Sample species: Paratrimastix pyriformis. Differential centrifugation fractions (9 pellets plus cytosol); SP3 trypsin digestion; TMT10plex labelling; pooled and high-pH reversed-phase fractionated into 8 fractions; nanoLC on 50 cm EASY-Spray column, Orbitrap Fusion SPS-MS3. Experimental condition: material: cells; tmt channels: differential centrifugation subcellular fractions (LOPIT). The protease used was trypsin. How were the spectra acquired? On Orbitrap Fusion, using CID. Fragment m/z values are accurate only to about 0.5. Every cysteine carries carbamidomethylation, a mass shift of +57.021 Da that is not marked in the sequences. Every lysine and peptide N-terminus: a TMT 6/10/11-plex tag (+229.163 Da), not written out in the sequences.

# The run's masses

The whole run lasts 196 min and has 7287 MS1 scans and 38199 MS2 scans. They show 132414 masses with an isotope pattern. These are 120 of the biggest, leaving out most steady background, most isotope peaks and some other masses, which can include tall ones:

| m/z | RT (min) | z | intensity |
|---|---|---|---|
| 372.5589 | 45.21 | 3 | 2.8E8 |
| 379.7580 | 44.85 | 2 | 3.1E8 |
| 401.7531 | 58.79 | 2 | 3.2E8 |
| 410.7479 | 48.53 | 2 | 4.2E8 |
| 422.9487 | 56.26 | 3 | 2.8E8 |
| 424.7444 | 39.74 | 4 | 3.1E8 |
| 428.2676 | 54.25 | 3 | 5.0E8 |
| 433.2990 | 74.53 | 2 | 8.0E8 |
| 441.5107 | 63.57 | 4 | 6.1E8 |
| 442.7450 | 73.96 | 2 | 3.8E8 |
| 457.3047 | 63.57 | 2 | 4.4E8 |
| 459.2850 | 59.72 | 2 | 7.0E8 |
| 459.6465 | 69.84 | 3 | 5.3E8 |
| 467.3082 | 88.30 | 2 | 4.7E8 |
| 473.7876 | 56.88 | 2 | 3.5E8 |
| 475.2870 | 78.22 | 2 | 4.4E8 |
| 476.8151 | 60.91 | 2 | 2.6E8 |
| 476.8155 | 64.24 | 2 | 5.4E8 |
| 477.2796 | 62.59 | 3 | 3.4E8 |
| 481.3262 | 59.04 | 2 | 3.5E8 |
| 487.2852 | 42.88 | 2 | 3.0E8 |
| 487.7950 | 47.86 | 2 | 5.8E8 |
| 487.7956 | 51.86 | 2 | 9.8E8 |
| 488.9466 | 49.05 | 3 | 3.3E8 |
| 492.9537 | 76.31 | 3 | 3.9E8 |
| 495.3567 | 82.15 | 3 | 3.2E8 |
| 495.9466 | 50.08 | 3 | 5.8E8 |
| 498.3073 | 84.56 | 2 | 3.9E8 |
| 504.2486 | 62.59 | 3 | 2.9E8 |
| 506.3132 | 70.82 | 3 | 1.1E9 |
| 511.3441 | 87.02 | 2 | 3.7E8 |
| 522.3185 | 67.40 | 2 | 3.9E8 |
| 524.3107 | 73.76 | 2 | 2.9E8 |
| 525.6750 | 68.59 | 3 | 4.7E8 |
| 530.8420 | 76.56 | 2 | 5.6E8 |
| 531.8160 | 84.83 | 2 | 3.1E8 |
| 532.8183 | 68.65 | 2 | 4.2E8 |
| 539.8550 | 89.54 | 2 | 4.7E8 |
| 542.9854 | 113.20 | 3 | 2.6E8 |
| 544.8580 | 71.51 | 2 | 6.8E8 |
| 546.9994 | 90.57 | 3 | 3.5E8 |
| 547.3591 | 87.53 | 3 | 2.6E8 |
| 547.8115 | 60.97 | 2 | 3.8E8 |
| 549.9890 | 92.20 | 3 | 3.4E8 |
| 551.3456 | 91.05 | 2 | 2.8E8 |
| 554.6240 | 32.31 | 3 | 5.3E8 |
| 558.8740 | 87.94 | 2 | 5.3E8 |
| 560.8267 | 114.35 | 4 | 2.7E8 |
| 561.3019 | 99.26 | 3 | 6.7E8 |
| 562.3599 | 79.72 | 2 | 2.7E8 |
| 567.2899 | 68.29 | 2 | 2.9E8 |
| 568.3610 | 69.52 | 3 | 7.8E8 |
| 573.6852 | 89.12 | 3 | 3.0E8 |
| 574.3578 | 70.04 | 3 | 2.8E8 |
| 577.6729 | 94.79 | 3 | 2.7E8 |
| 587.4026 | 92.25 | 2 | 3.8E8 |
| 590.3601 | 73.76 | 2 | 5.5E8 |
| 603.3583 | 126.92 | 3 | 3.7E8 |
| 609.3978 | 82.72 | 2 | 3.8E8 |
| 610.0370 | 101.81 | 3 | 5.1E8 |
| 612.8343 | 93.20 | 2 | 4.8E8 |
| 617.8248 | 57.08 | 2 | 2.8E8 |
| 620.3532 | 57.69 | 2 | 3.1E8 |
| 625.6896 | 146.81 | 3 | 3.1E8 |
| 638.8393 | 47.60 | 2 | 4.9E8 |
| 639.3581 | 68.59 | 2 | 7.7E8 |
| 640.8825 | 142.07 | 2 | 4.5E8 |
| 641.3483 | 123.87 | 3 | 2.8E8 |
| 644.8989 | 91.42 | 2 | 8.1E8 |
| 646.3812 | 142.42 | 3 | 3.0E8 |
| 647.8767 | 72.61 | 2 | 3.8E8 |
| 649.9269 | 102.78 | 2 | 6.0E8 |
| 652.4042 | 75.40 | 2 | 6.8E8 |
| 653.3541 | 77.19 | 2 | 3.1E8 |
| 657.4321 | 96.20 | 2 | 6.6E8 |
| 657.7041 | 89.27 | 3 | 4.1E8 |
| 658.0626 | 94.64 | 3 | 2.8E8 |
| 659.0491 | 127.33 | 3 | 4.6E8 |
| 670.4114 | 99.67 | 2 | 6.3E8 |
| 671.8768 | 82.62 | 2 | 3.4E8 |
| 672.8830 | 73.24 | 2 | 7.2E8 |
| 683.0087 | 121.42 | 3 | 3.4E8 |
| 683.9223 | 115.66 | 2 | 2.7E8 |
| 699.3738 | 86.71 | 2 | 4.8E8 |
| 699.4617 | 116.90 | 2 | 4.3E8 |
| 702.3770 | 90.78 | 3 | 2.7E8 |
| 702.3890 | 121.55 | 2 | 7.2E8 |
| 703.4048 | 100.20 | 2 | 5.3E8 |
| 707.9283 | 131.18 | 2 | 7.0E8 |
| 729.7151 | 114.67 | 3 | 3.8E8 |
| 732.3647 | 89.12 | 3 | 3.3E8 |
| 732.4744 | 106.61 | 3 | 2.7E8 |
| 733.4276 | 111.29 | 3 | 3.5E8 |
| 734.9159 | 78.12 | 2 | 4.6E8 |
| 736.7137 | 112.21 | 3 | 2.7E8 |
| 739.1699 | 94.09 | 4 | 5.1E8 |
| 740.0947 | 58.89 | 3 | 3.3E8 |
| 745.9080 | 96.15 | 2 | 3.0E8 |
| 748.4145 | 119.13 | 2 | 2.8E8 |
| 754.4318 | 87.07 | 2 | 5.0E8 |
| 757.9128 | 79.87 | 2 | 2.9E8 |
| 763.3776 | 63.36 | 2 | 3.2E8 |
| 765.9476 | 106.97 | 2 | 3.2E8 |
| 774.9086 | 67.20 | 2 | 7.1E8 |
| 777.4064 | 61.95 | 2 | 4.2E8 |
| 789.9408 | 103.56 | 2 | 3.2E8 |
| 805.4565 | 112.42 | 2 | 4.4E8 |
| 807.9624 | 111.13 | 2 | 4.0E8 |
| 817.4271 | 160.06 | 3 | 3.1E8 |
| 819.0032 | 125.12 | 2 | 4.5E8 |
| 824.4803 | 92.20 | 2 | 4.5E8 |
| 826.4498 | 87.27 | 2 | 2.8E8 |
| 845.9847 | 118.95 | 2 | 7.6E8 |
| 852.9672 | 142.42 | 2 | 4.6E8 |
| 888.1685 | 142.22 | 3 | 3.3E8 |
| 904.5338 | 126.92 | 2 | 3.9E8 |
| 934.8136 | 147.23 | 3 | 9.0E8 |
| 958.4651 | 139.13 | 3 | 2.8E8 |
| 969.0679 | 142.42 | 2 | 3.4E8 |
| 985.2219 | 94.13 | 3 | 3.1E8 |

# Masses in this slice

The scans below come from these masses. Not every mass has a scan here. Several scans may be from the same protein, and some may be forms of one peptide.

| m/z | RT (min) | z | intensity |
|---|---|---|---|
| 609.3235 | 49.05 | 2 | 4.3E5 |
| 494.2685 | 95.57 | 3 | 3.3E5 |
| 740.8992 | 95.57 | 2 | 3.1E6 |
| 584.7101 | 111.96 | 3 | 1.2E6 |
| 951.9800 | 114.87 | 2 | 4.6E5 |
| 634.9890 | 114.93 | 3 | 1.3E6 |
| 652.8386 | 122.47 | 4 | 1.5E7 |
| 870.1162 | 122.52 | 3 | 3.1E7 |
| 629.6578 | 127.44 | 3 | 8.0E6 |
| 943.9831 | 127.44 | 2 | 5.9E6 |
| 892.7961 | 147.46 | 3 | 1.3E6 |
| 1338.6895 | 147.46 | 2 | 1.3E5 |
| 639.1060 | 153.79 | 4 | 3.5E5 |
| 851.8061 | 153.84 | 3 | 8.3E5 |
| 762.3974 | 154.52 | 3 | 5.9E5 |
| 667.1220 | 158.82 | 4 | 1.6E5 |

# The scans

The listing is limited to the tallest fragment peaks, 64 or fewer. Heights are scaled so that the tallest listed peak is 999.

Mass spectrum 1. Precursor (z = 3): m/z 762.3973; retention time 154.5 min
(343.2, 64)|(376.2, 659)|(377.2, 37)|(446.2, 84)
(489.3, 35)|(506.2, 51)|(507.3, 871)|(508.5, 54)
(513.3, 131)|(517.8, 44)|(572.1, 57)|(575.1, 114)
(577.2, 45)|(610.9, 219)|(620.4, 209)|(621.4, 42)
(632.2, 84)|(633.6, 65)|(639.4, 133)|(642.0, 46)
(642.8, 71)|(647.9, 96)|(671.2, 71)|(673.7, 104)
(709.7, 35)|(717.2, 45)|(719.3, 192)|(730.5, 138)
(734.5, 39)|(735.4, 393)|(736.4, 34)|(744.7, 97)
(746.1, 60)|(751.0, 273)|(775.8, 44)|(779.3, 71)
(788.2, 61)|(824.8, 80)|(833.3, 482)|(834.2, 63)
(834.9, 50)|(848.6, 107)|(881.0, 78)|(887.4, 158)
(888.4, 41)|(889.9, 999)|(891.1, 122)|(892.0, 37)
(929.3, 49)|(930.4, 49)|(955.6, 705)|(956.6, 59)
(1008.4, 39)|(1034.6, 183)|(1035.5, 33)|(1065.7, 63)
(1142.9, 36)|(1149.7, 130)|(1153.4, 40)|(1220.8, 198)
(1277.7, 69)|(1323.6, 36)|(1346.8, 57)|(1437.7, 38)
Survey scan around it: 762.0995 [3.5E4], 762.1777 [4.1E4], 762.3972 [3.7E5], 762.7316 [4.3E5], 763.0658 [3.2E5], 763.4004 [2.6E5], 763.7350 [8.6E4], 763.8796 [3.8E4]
Best match: LGIN(deam)CVFDAGCLDLMK
Est. probability: 98%
Other contenders: none
Protein: Nucleolar protein 58 (PAPYR_4660, A0ABQ8URK7)
Annotation: b1+ at 343.2, y1+ at 376.2, y1+ 13C at 377.2, y2-H2O+ at 489.3, y2+ at 507.3, y2+ 13C at 508.5, b3+ at 513.3, b8++ at 575.1, b9++ at 610.9, y3+ at 620.4, y3+ 13C at 621.4, b10++ at 639.4, b11++ at 719.3, y4+ at 735.4, y4+ 13C at 736.4, b12++ at 775.8, b5+ at 788.2, b13-H2O++ or b13-NH3++ at 824.8, b13++ at 833.3, y5+ at 848.6, b14-H2O++ at 881.0, b6+ at 887.4, b6+ 13C at 888.4, b14++ at 889.9, b15++ at 955.6, y6+ at 1008.4, b7+ at 1034.6, b7+ 13C at 1035.5, y7+ at 1065.7, b8+ at 1149.7, b9+ at 1220.8, b10+ at 1277.7, b11+ at 1437.7

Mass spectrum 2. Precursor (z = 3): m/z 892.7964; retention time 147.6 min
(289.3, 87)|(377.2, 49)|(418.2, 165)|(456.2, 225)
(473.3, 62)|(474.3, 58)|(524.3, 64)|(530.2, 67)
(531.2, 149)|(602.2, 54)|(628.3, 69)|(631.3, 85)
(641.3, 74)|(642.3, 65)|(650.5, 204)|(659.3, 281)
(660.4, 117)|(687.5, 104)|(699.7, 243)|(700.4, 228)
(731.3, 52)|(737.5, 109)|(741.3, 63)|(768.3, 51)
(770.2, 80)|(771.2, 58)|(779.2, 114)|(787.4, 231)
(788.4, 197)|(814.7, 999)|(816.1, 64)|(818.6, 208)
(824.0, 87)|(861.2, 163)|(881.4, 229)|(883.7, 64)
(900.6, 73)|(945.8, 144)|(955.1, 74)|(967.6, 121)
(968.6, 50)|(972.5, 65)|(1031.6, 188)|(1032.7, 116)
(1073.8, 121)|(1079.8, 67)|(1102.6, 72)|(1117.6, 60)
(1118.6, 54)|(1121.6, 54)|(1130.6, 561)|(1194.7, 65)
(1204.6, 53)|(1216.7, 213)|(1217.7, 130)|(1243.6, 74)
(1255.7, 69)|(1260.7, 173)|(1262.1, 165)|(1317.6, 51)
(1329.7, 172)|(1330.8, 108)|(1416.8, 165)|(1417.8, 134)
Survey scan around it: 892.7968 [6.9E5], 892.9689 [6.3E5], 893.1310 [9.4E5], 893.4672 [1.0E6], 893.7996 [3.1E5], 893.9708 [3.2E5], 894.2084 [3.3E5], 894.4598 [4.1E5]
Best match: VDALGESTDVTVGTAMLQQLENR
Est. probability: 99%
Other contenders: none
Protein: Nucleolar protein 58 (PAPYR_4660, A0ABQ8URK7)
Annotation: y2+ at 289.3, y3+ at 418.2, y4+ at 531.2, b4+ at 628.3, y5-H2O+ at 641.3, b11-H2O++ at 650.5, b11++ or y5+ at 659.3, b13++ at 737.5, b14-H2O++ at 779.2, y6+ at 787.4, b15-H2O++ or b6+ at 814.7, y7+ at 900.6, b17++ at 945.8, y8+ at 1031.6, y8+ 13C at 1032.7, b19++ at 1073.8, y9+ at 1102.6, b9+ at 1117.6, b20++ at 1130.6, b21++ at 1194.7, b10+ at 1216.7, b10+ 13C at 1217.7, y11+ at 1260.7, b12+ at 1416.8, b12+ 13C at 1417.8

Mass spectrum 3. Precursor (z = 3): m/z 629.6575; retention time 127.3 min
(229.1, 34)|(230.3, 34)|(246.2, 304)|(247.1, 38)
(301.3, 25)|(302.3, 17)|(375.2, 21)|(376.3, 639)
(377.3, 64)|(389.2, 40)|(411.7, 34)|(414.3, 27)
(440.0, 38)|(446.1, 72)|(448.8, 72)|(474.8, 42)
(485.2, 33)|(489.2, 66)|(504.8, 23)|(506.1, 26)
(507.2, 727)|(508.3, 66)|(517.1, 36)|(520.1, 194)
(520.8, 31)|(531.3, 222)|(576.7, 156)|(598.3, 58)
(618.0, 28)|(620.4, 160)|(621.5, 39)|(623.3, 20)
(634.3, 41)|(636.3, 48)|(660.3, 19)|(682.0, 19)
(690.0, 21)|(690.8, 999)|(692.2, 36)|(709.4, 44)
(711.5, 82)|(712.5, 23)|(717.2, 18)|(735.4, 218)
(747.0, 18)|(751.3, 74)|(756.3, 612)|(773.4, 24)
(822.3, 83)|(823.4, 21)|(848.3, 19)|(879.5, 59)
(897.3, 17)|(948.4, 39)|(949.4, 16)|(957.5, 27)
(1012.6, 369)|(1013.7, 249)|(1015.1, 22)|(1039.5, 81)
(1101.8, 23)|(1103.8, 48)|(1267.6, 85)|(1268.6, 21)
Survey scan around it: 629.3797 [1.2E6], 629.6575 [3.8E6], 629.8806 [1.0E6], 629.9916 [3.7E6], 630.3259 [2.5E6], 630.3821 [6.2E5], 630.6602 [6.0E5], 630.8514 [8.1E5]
Relative to scan 1, the neutral mass is about 398.22 Da lighter. The peaks in common include that scan's y1+, y2+, y3+ and y4+. Moved by the same mass: scan 1's b6+ to 489.2 (b2+ here), b7+ to 636.3 (b3+ here), b8+ to 751.3 (b4+ here), b9+ to 822.3 (b5+ here), b10+ to 879.5 (b6+ here).
Best match: CVFDAGCLDLMK
Est. probability: 99%
Other contenders: none
Protein: Nucleolar protein 58 (PAPYR_4660, A0ABQ8URK7)
Annotation: y1+ at 376.3, y1+ 13C at 377.3, b2+ at 489.2, y6++ at 504.8, y2+ at 507.2, y2+ 13C at 508.3, b7++ at 520.1, b8++ at 576.7, y3+ at 620.4, y3+ 13C at 621.5, b9++ at 634.3, b3+ at 636.3, b10++ at 690.8, y4+ at 735.4, b4+ at 751.3, b11++ at 756.3, b5+ at 822.3, b5+ 13C at 823.4, b6+ at 879.5, b7+ at 1039.5, b9+ at 1267.6, b9+ 13C at 1268.6

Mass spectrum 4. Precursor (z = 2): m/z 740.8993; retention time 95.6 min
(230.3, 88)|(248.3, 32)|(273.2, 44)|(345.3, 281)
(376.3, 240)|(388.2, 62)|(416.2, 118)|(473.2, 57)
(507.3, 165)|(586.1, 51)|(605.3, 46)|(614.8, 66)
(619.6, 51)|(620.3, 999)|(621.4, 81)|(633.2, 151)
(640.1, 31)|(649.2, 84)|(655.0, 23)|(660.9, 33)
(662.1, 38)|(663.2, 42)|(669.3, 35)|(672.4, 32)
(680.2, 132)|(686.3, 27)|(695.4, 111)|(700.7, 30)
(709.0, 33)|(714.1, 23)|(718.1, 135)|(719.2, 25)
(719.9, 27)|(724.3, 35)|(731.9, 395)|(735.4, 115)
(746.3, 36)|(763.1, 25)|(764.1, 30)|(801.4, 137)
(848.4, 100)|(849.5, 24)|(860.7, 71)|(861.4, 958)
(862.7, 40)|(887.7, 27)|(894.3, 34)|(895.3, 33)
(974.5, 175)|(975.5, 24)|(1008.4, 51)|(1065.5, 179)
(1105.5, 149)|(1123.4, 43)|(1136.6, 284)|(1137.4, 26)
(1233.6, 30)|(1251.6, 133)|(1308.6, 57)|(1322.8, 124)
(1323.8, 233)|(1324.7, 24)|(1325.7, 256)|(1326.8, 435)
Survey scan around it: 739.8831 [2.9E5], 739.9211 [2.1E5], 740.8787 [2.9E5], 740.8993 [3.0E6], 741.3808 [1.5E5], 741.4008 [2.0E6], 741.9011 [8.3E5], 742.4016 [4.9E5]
Compared with scan 3, the neutral mass is about 406.17 Da lighter. The peaks in common include that scan's y1+, y2+, y3+ and y4+. Moved by the same mass: scan 3's b4+ to 345.3 (b1+ here), b5+ to 416.2 (b2+ here), b6+ to 473.2 (b3+ here), b7+ to 633.2 (b4+ here), b9+ to 861.4 (b6+ here).
Best match: DAGCLDLMK
Est. probability: 99%
Other contenders: none
Protein: Nucleolar protein 58 (PAPYR_4660, A0ABQ8URK7)
Annotation: b1+ at 345.3, y1+ at 376.3, a2+ at 388.2, b2+ at 416.2, b3+ at 473.2, y2+ at 507.3, a4+ at 605.3, y3+ at 620.3, y3+ 13C at 621.4, b4+ at 633.2, p-H2O++ at 731.9, y4+ at 735.4, b5+ at 746.3, y5+ at 848.4, y5+ 13C at 849.5, b6+ at 861.4, b7+ at 974.5, b7+ 13C at 975.5, y6+ at 1008.4, y7+ at 1065.5, b8+ at 1105.5, y8+ at 1136.6, y8+ 13C at 1137.4

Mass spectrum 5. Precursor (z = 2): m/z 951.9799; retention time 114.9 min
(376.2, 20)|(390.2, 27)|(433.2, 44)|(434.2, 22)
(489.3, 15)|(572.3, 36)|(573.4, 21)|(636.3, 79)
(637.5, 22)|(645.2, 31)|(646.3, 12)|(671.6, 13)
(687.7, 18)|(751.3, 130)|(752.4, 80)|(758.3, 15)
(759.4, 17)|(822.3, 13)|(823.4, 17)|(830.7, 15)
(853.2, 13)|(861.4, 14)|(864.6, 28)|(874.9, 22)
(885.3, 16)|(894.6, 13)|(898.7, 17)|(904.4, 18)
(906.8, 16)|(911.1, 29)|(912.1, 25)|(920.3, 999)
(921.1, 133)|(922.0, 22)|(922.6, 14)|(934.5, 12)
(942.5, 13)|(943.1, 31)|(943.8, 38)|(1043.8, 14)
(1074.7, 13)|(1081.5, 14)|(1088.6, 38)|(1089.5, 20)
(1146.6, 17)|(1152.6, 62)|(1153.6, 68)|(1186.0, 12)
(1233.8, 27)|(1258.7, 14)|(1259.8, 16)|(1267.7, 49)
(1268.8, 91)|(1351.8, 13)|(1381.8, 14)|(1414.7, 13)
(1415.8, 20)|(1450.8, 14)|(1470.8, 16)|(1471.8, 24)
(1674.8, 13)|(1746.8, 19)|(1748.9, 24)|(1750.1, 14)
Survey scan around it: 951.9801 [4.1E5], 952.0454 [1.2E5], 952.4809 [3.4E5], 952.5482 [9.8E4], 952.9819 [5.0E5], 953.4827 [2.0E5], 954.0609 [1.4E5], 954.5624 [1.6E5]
Best match: CVFDAGCLDLM(ox)K
Est. probability: 90%
Other contenders: none
Protein: Nucleolar protein 58 (PAPYR_4660, A0ABQ8URK7)
Annotation: y1+ at 376.2, b1+ at 390.2, b4+ or y4+ at 751.3, y5+ at 864.6, p-H2O++ at 943.1

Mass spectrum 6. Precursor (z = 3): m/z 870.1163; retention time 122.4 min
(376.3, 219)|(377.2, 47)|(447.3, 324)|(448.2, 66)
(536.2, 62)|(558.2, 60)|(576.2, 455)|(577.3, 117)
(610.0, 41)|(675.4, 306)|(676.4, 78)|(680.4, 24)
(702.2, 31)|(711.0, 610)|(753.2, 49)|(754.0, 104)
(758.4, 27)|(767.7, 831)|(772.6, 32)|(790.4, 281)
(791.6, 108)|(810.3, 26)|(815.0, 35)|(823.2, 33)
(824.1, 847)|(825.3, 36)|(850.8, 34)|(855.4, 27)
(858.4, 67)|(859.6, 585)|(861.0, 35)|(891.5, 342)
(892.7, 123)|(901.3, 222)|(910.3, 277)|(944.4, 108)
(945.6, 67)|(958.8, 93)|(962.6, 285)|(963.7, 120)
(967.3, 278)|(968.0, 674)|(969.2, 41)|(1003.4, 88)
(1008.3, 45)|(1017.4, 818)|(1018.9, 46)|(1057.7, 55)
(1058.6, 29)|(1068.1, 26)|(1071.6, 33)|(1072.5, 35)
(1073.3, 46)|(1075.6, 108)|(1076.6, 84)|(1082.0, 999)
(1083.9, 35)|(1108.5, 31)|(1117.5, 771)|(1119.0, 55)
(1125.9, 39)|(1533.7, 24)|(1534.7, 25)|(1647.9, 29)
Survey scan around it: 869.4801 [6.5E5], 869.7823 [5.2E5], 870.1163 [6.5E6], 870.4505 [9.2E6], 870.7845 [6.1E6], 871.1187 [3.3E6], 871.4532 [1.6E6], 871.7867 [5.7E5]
Best match: HNCLTTDFSDILATDVEAK
Est. probability: 99%
Other contenders: none
Protein: Nucleolar protein 58 (PAPYR_4660, A0ABQ8URK7)
Annotation: y1+ at 376.3, y1+ 13C at 377.2, y2+ at 447.3, y2+ 13C at 448.2, b7++ at 536.2, y3+ at 576.2, y3+ 13C at 577.3, b8++ at 610.0, y4+ at 675.4, y4+ 13C at 676.4, b10++ at 711.0, b11-H2O++ at 758.4, b11++ at 767.7, y5+ at 790.4, y5+ 13C at 791.6, b12-H2O++ at 815.0, b12++ at 824.1, b5+ at 855.4, b13++ at 859.6, y6+ at 891.5, y6+ 13C at 892.7, b14-H2O++ or b14-NH3++ at 901.3, b14++ at 910.3, y7-H2O+ at 944.4, b15-H2O++ or b15-NH3++ at 958.8, y7+ at 962.6, y7+ 13C at 963.7, b15++ at 967.3, b16++ at 1017.4, y8-H2O+ at 1057.7, b7+ at 1071.6, b17-H2O++ at 1072.5, y8+ at 1075.6, y8+ 13C at 1076.6, b17++ at 1082.0, b18++ at 1117.5, b11+ at 1533.7, b11+ 13C at 1534.7

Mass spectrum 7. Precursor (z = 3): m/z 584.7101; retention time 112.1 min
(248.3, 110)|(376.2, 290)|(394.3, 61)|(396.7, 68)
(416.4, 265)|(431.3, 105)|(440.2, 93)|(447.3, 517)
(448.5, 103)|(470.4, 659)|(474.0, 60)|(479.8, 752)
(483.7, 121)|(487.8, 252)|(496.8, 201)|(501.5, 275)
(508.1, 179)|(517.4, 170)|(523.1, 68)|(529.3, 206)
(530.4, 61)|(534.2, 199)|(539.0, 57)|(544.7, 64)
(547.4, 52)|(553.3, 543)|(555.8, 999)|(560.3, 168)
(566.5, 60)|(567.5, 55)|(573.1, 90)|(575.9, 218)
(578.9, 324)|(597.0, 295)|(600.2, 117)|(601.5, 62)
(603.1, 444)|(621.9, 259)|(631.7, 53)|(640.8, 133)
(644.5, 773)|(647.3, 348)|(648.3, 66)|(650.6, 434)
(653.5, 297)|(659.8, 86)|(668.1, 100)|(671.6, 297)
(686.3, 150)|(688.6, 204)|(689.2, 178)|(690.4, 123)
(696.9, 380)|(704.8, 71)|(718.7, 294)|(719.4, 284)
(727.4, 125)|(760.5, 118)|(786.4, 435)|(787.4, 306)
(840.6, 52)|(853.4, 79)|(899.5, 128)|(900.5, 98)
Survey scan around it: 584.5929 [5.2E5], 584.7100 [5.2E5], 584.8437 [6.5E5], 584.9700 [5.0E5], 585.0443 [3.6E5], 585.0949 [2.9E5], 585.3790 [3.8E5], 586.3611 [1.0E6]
Best match: LIAHAGSLLSLAK
Est. probability: 99%
Other contenders: none
Protein: Nucleolar protein 58 (PAPYR_4660, A0ABQ8URK7)
Annotation: y1+ at 376.2, b6++ at 396.7, b7-H2O++ at 431.3, b7++ at 440.2, y2+ at 447.3, y2+ 13C at 448.5, b8-H2O++ at 487.8, b8++ at 496.8, b9++ at 553.3, y3+ at 560.3, p-H2O+++ at 578.9, b10++ at 597.0, b11-H2O++ at 644.5, y4+ at 647.3, y4+ 13C at 648.3, b11++ at 653.5, b12++ at 689.2, y5+ at 760.5

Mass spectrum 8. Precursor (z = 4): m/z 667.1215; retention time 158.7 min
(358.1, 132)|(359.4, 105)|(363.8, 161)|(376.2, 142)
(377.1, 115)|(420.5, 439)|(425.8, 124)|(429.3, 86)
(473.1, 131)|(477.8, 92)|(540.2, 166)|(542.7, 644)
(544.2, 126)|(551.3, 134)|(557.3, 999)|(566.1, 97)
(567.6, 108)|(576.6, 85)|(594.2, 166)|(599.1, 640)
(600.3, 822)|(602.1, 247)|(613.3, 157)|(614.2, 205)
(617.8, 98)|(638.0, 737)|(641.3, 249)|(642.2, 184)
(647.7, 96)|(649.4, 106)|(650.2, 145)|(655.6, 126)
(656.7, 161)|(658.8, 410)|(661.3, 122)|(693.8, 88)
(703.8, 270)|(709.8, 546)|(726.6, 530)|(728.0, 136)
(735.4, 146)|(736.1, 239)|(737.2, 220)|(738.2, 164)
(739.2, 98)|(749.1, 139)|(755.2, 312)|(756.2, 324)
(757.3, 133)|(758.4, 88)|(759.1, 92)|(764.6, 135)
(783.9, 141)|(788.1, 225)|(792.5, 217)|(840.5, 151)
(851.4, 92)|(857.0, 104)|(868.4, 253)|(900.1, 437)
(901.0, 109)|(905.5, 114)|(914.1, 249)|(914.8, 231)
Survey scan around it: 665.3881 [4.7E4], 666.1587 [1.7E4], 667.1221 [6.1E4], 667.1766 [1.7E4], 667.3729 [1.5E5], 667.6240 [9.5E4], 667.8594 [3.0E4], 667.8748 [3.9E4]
Best match: QAIALLDELDKELNTYAMR
Est. probability: 99%
Other contenders: none
Protein: Nucleolar protein 58 (PAPYR_4660, A0ABQ8URK7)
Annotation: b1+ at 358.1, b2+ at 429.3, y4+ at 540.2, b9++ at 599.1, b4+ at 613.3, y5+ at 641.3, b10++ at 656.7, b5+ or y10-H2O++ at 726.6, y10++ at 735.4, y6+ at 755.2, y7+ at 868.4, y13++ at 914.1

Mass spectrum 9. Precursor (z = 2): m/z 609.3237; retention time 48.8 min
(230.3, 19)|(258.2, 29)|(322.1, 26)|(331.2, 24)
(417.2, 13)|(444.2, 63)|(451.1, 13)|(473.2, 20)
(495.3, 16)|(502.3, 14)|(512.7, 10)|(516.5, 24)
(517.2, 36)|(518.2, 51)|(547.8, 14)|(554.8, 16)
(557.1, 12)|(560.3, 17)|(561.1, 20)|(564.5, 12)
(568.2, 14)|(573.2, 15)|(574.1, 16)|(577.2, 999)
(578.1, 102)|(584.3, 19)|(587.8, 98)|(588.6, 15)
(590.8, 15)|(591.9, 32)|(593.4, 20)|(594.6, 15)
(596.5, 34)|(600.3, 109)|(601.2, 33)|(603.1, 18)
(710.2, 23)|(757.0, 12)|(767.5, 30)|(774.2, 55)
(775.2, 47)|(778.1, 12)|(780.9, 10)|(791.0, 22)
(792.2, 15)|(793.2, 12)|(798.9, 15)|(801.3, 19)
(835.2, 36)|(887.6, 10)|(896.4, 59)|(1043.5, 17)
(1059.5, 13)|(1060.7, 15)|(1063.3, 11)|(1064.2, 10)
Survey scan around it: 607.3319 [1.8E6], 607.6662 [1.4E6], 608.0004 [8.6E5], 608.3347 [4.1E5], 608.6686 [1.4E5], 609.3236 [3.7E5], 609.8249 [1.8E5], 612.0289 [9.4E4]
Best match: TIPPEEM(ox)R
Est. probability: 90%
Other contenders: none
Protein: Nucleolar protein 58 (PAPYR_4660, A0ABQ8URK7)
Annotation: y2+ at 322.1, b1+ at 331.2, b2+ at 444.2, p-H2O++ at 600.3, b5+ at 767.5, y6+ at 774.2, b6+ at 896.4

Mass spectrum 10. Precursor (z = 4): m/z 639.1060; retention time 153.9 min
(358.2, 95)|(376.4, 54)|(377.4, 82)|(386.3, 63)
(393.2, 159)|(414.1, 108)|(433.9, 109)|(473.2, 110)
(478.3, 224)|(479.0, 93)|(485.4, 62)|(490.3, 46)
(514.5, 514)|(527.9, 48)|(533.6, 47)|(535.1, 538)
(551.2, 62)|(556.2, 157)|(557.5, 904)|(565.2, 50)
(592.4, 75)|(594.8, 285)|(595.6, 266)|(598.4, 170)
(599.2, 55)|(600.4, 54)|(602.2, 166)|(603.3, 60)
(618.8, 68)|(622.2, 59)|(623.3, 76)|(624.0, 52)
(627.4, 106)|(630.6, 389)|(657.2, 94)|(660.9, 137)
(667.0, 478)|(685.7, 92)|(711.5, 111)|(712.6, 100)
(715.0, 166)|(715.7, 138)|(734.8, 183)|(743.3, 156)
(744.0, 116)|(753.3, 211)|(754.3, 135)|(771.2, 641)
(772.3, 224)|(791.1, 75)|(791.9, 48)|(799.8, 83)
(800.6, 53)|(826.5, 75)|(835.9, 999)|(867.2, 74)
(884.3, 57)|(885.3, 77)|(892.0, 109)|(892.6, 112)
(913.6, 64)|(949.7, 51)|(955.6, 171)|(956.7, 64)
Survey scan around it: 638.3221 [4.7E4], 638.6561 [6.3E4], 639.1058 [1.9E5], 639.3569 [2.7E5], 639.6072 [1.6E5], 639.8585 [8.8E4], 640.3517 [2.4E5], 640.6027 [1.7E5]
Best match: AIALLDELDKELNTYAM(ox)R
Est. probability: 99%
Other contenders: none
Protein: Nucleolar protein 58 (PAPYR_4660, A0ABQ8URK7)
Annotation: y3+ at 393.2, b3+ at 485.4, y4+ at 556.2, b9++ at 592.4, b4+ at 598.4, b4+ 13C at 599.2, y5+ at 657.2, y9++ at 685.7, b5+ at 711.5, y10++ at 743.3, y6-H2O+ at 753.3, y6+ or b10++ at 771.2, y11++ at 799.8, b6+ at 826.5, b11++ at 835.9, b12++ at 892.0, b7+ at 955.6, b7+ 13C at 956.7

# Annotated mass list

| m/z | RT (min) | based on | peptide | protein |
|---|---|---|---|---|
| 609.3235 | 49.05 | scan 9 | TIPPEEM(ox)R | Nucleolar protein 58 (A0ABQ8URK7) |
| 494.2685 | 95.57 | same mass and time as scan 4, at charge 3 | DAGCLDLMK | Nucleolar protein 58 (A0ABQ8URK7) |
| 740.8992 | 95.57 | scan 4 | DAGCLDLMK | Nucleolar protein 58 (A0ABQ8URK7) |
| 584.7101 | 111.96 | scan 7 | LIAHAGSLLSLAK | Nucleolar protein 58 (A0ABQ8URK7) |
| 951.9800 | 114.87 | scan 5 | CVFDAGCLDLM(ox)K | Nucleolar protein 58 (A0ABQ8URK7) |
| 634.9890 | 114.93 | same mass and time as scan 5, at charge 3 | CVFDAGCLDLM(ox)K | Nucleolar protein 58 (A0ABQ8URK7) |
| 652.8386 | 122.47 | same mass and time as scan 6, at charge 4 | HNCLTTDFSDILATDVEAK | Nucleolar protein 58 (A0ABQ8URK7) |
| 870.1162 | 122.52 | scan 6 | HNCLTTDFSDILATDVEAK | Nucleolar protein 58 (A0ABQ8URK7) |
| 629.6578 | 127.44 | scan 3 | CVFDAGCLDLMK | Nucleolar protein 58 (A0ABQ8URK7) |
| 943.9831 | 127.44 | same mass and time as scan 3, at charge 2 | CVFDAGCLDLMK | Nucleolar protein 58 (A0ABQ8URK7) |
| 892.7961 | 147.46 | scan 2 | VDALGESTDVTVGTAMLQQLENR | Nucleolar protein 58 (A0ABQ8URK7) |
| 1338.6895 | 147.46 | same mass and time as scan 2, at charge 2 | VDALGESTDVTVGTAMLQQLENR | Nucleolar protein 58 (A0ABQ8URK7) |
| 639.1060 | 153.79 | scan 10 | AIALLDELDKELNTYAM(ox)R | Nucleolar protein 58 (A0ABQ8URK7) |
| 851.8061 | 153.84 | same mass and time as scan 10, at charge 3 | AIALLDELDKELNTYAM(ox)R | Nucleolar protein 58 (A0ABQ8URK7) |
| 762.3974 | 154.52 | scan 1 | LGIN(deam)CVFDAGCLDLMK | Nucleolar protein 58 (A0ABQ8URK7) |
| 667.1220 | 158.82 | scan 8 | QAIALLDELDKELNTYAMR | Nucleolar protein 58 (A0ABQ8URK7) |

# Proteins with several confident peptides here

- Scans 1, 2, 3, 4, 5, 6, 7, 8, 9 and 10: 9 peptides of Nucleolar protein 58 (PAPYR_4660, A0ABQ8URK7). These scans cover residues 99-114, 123-130, 158-176, 209-227, 292-304 and 366-388 of its 445 residues.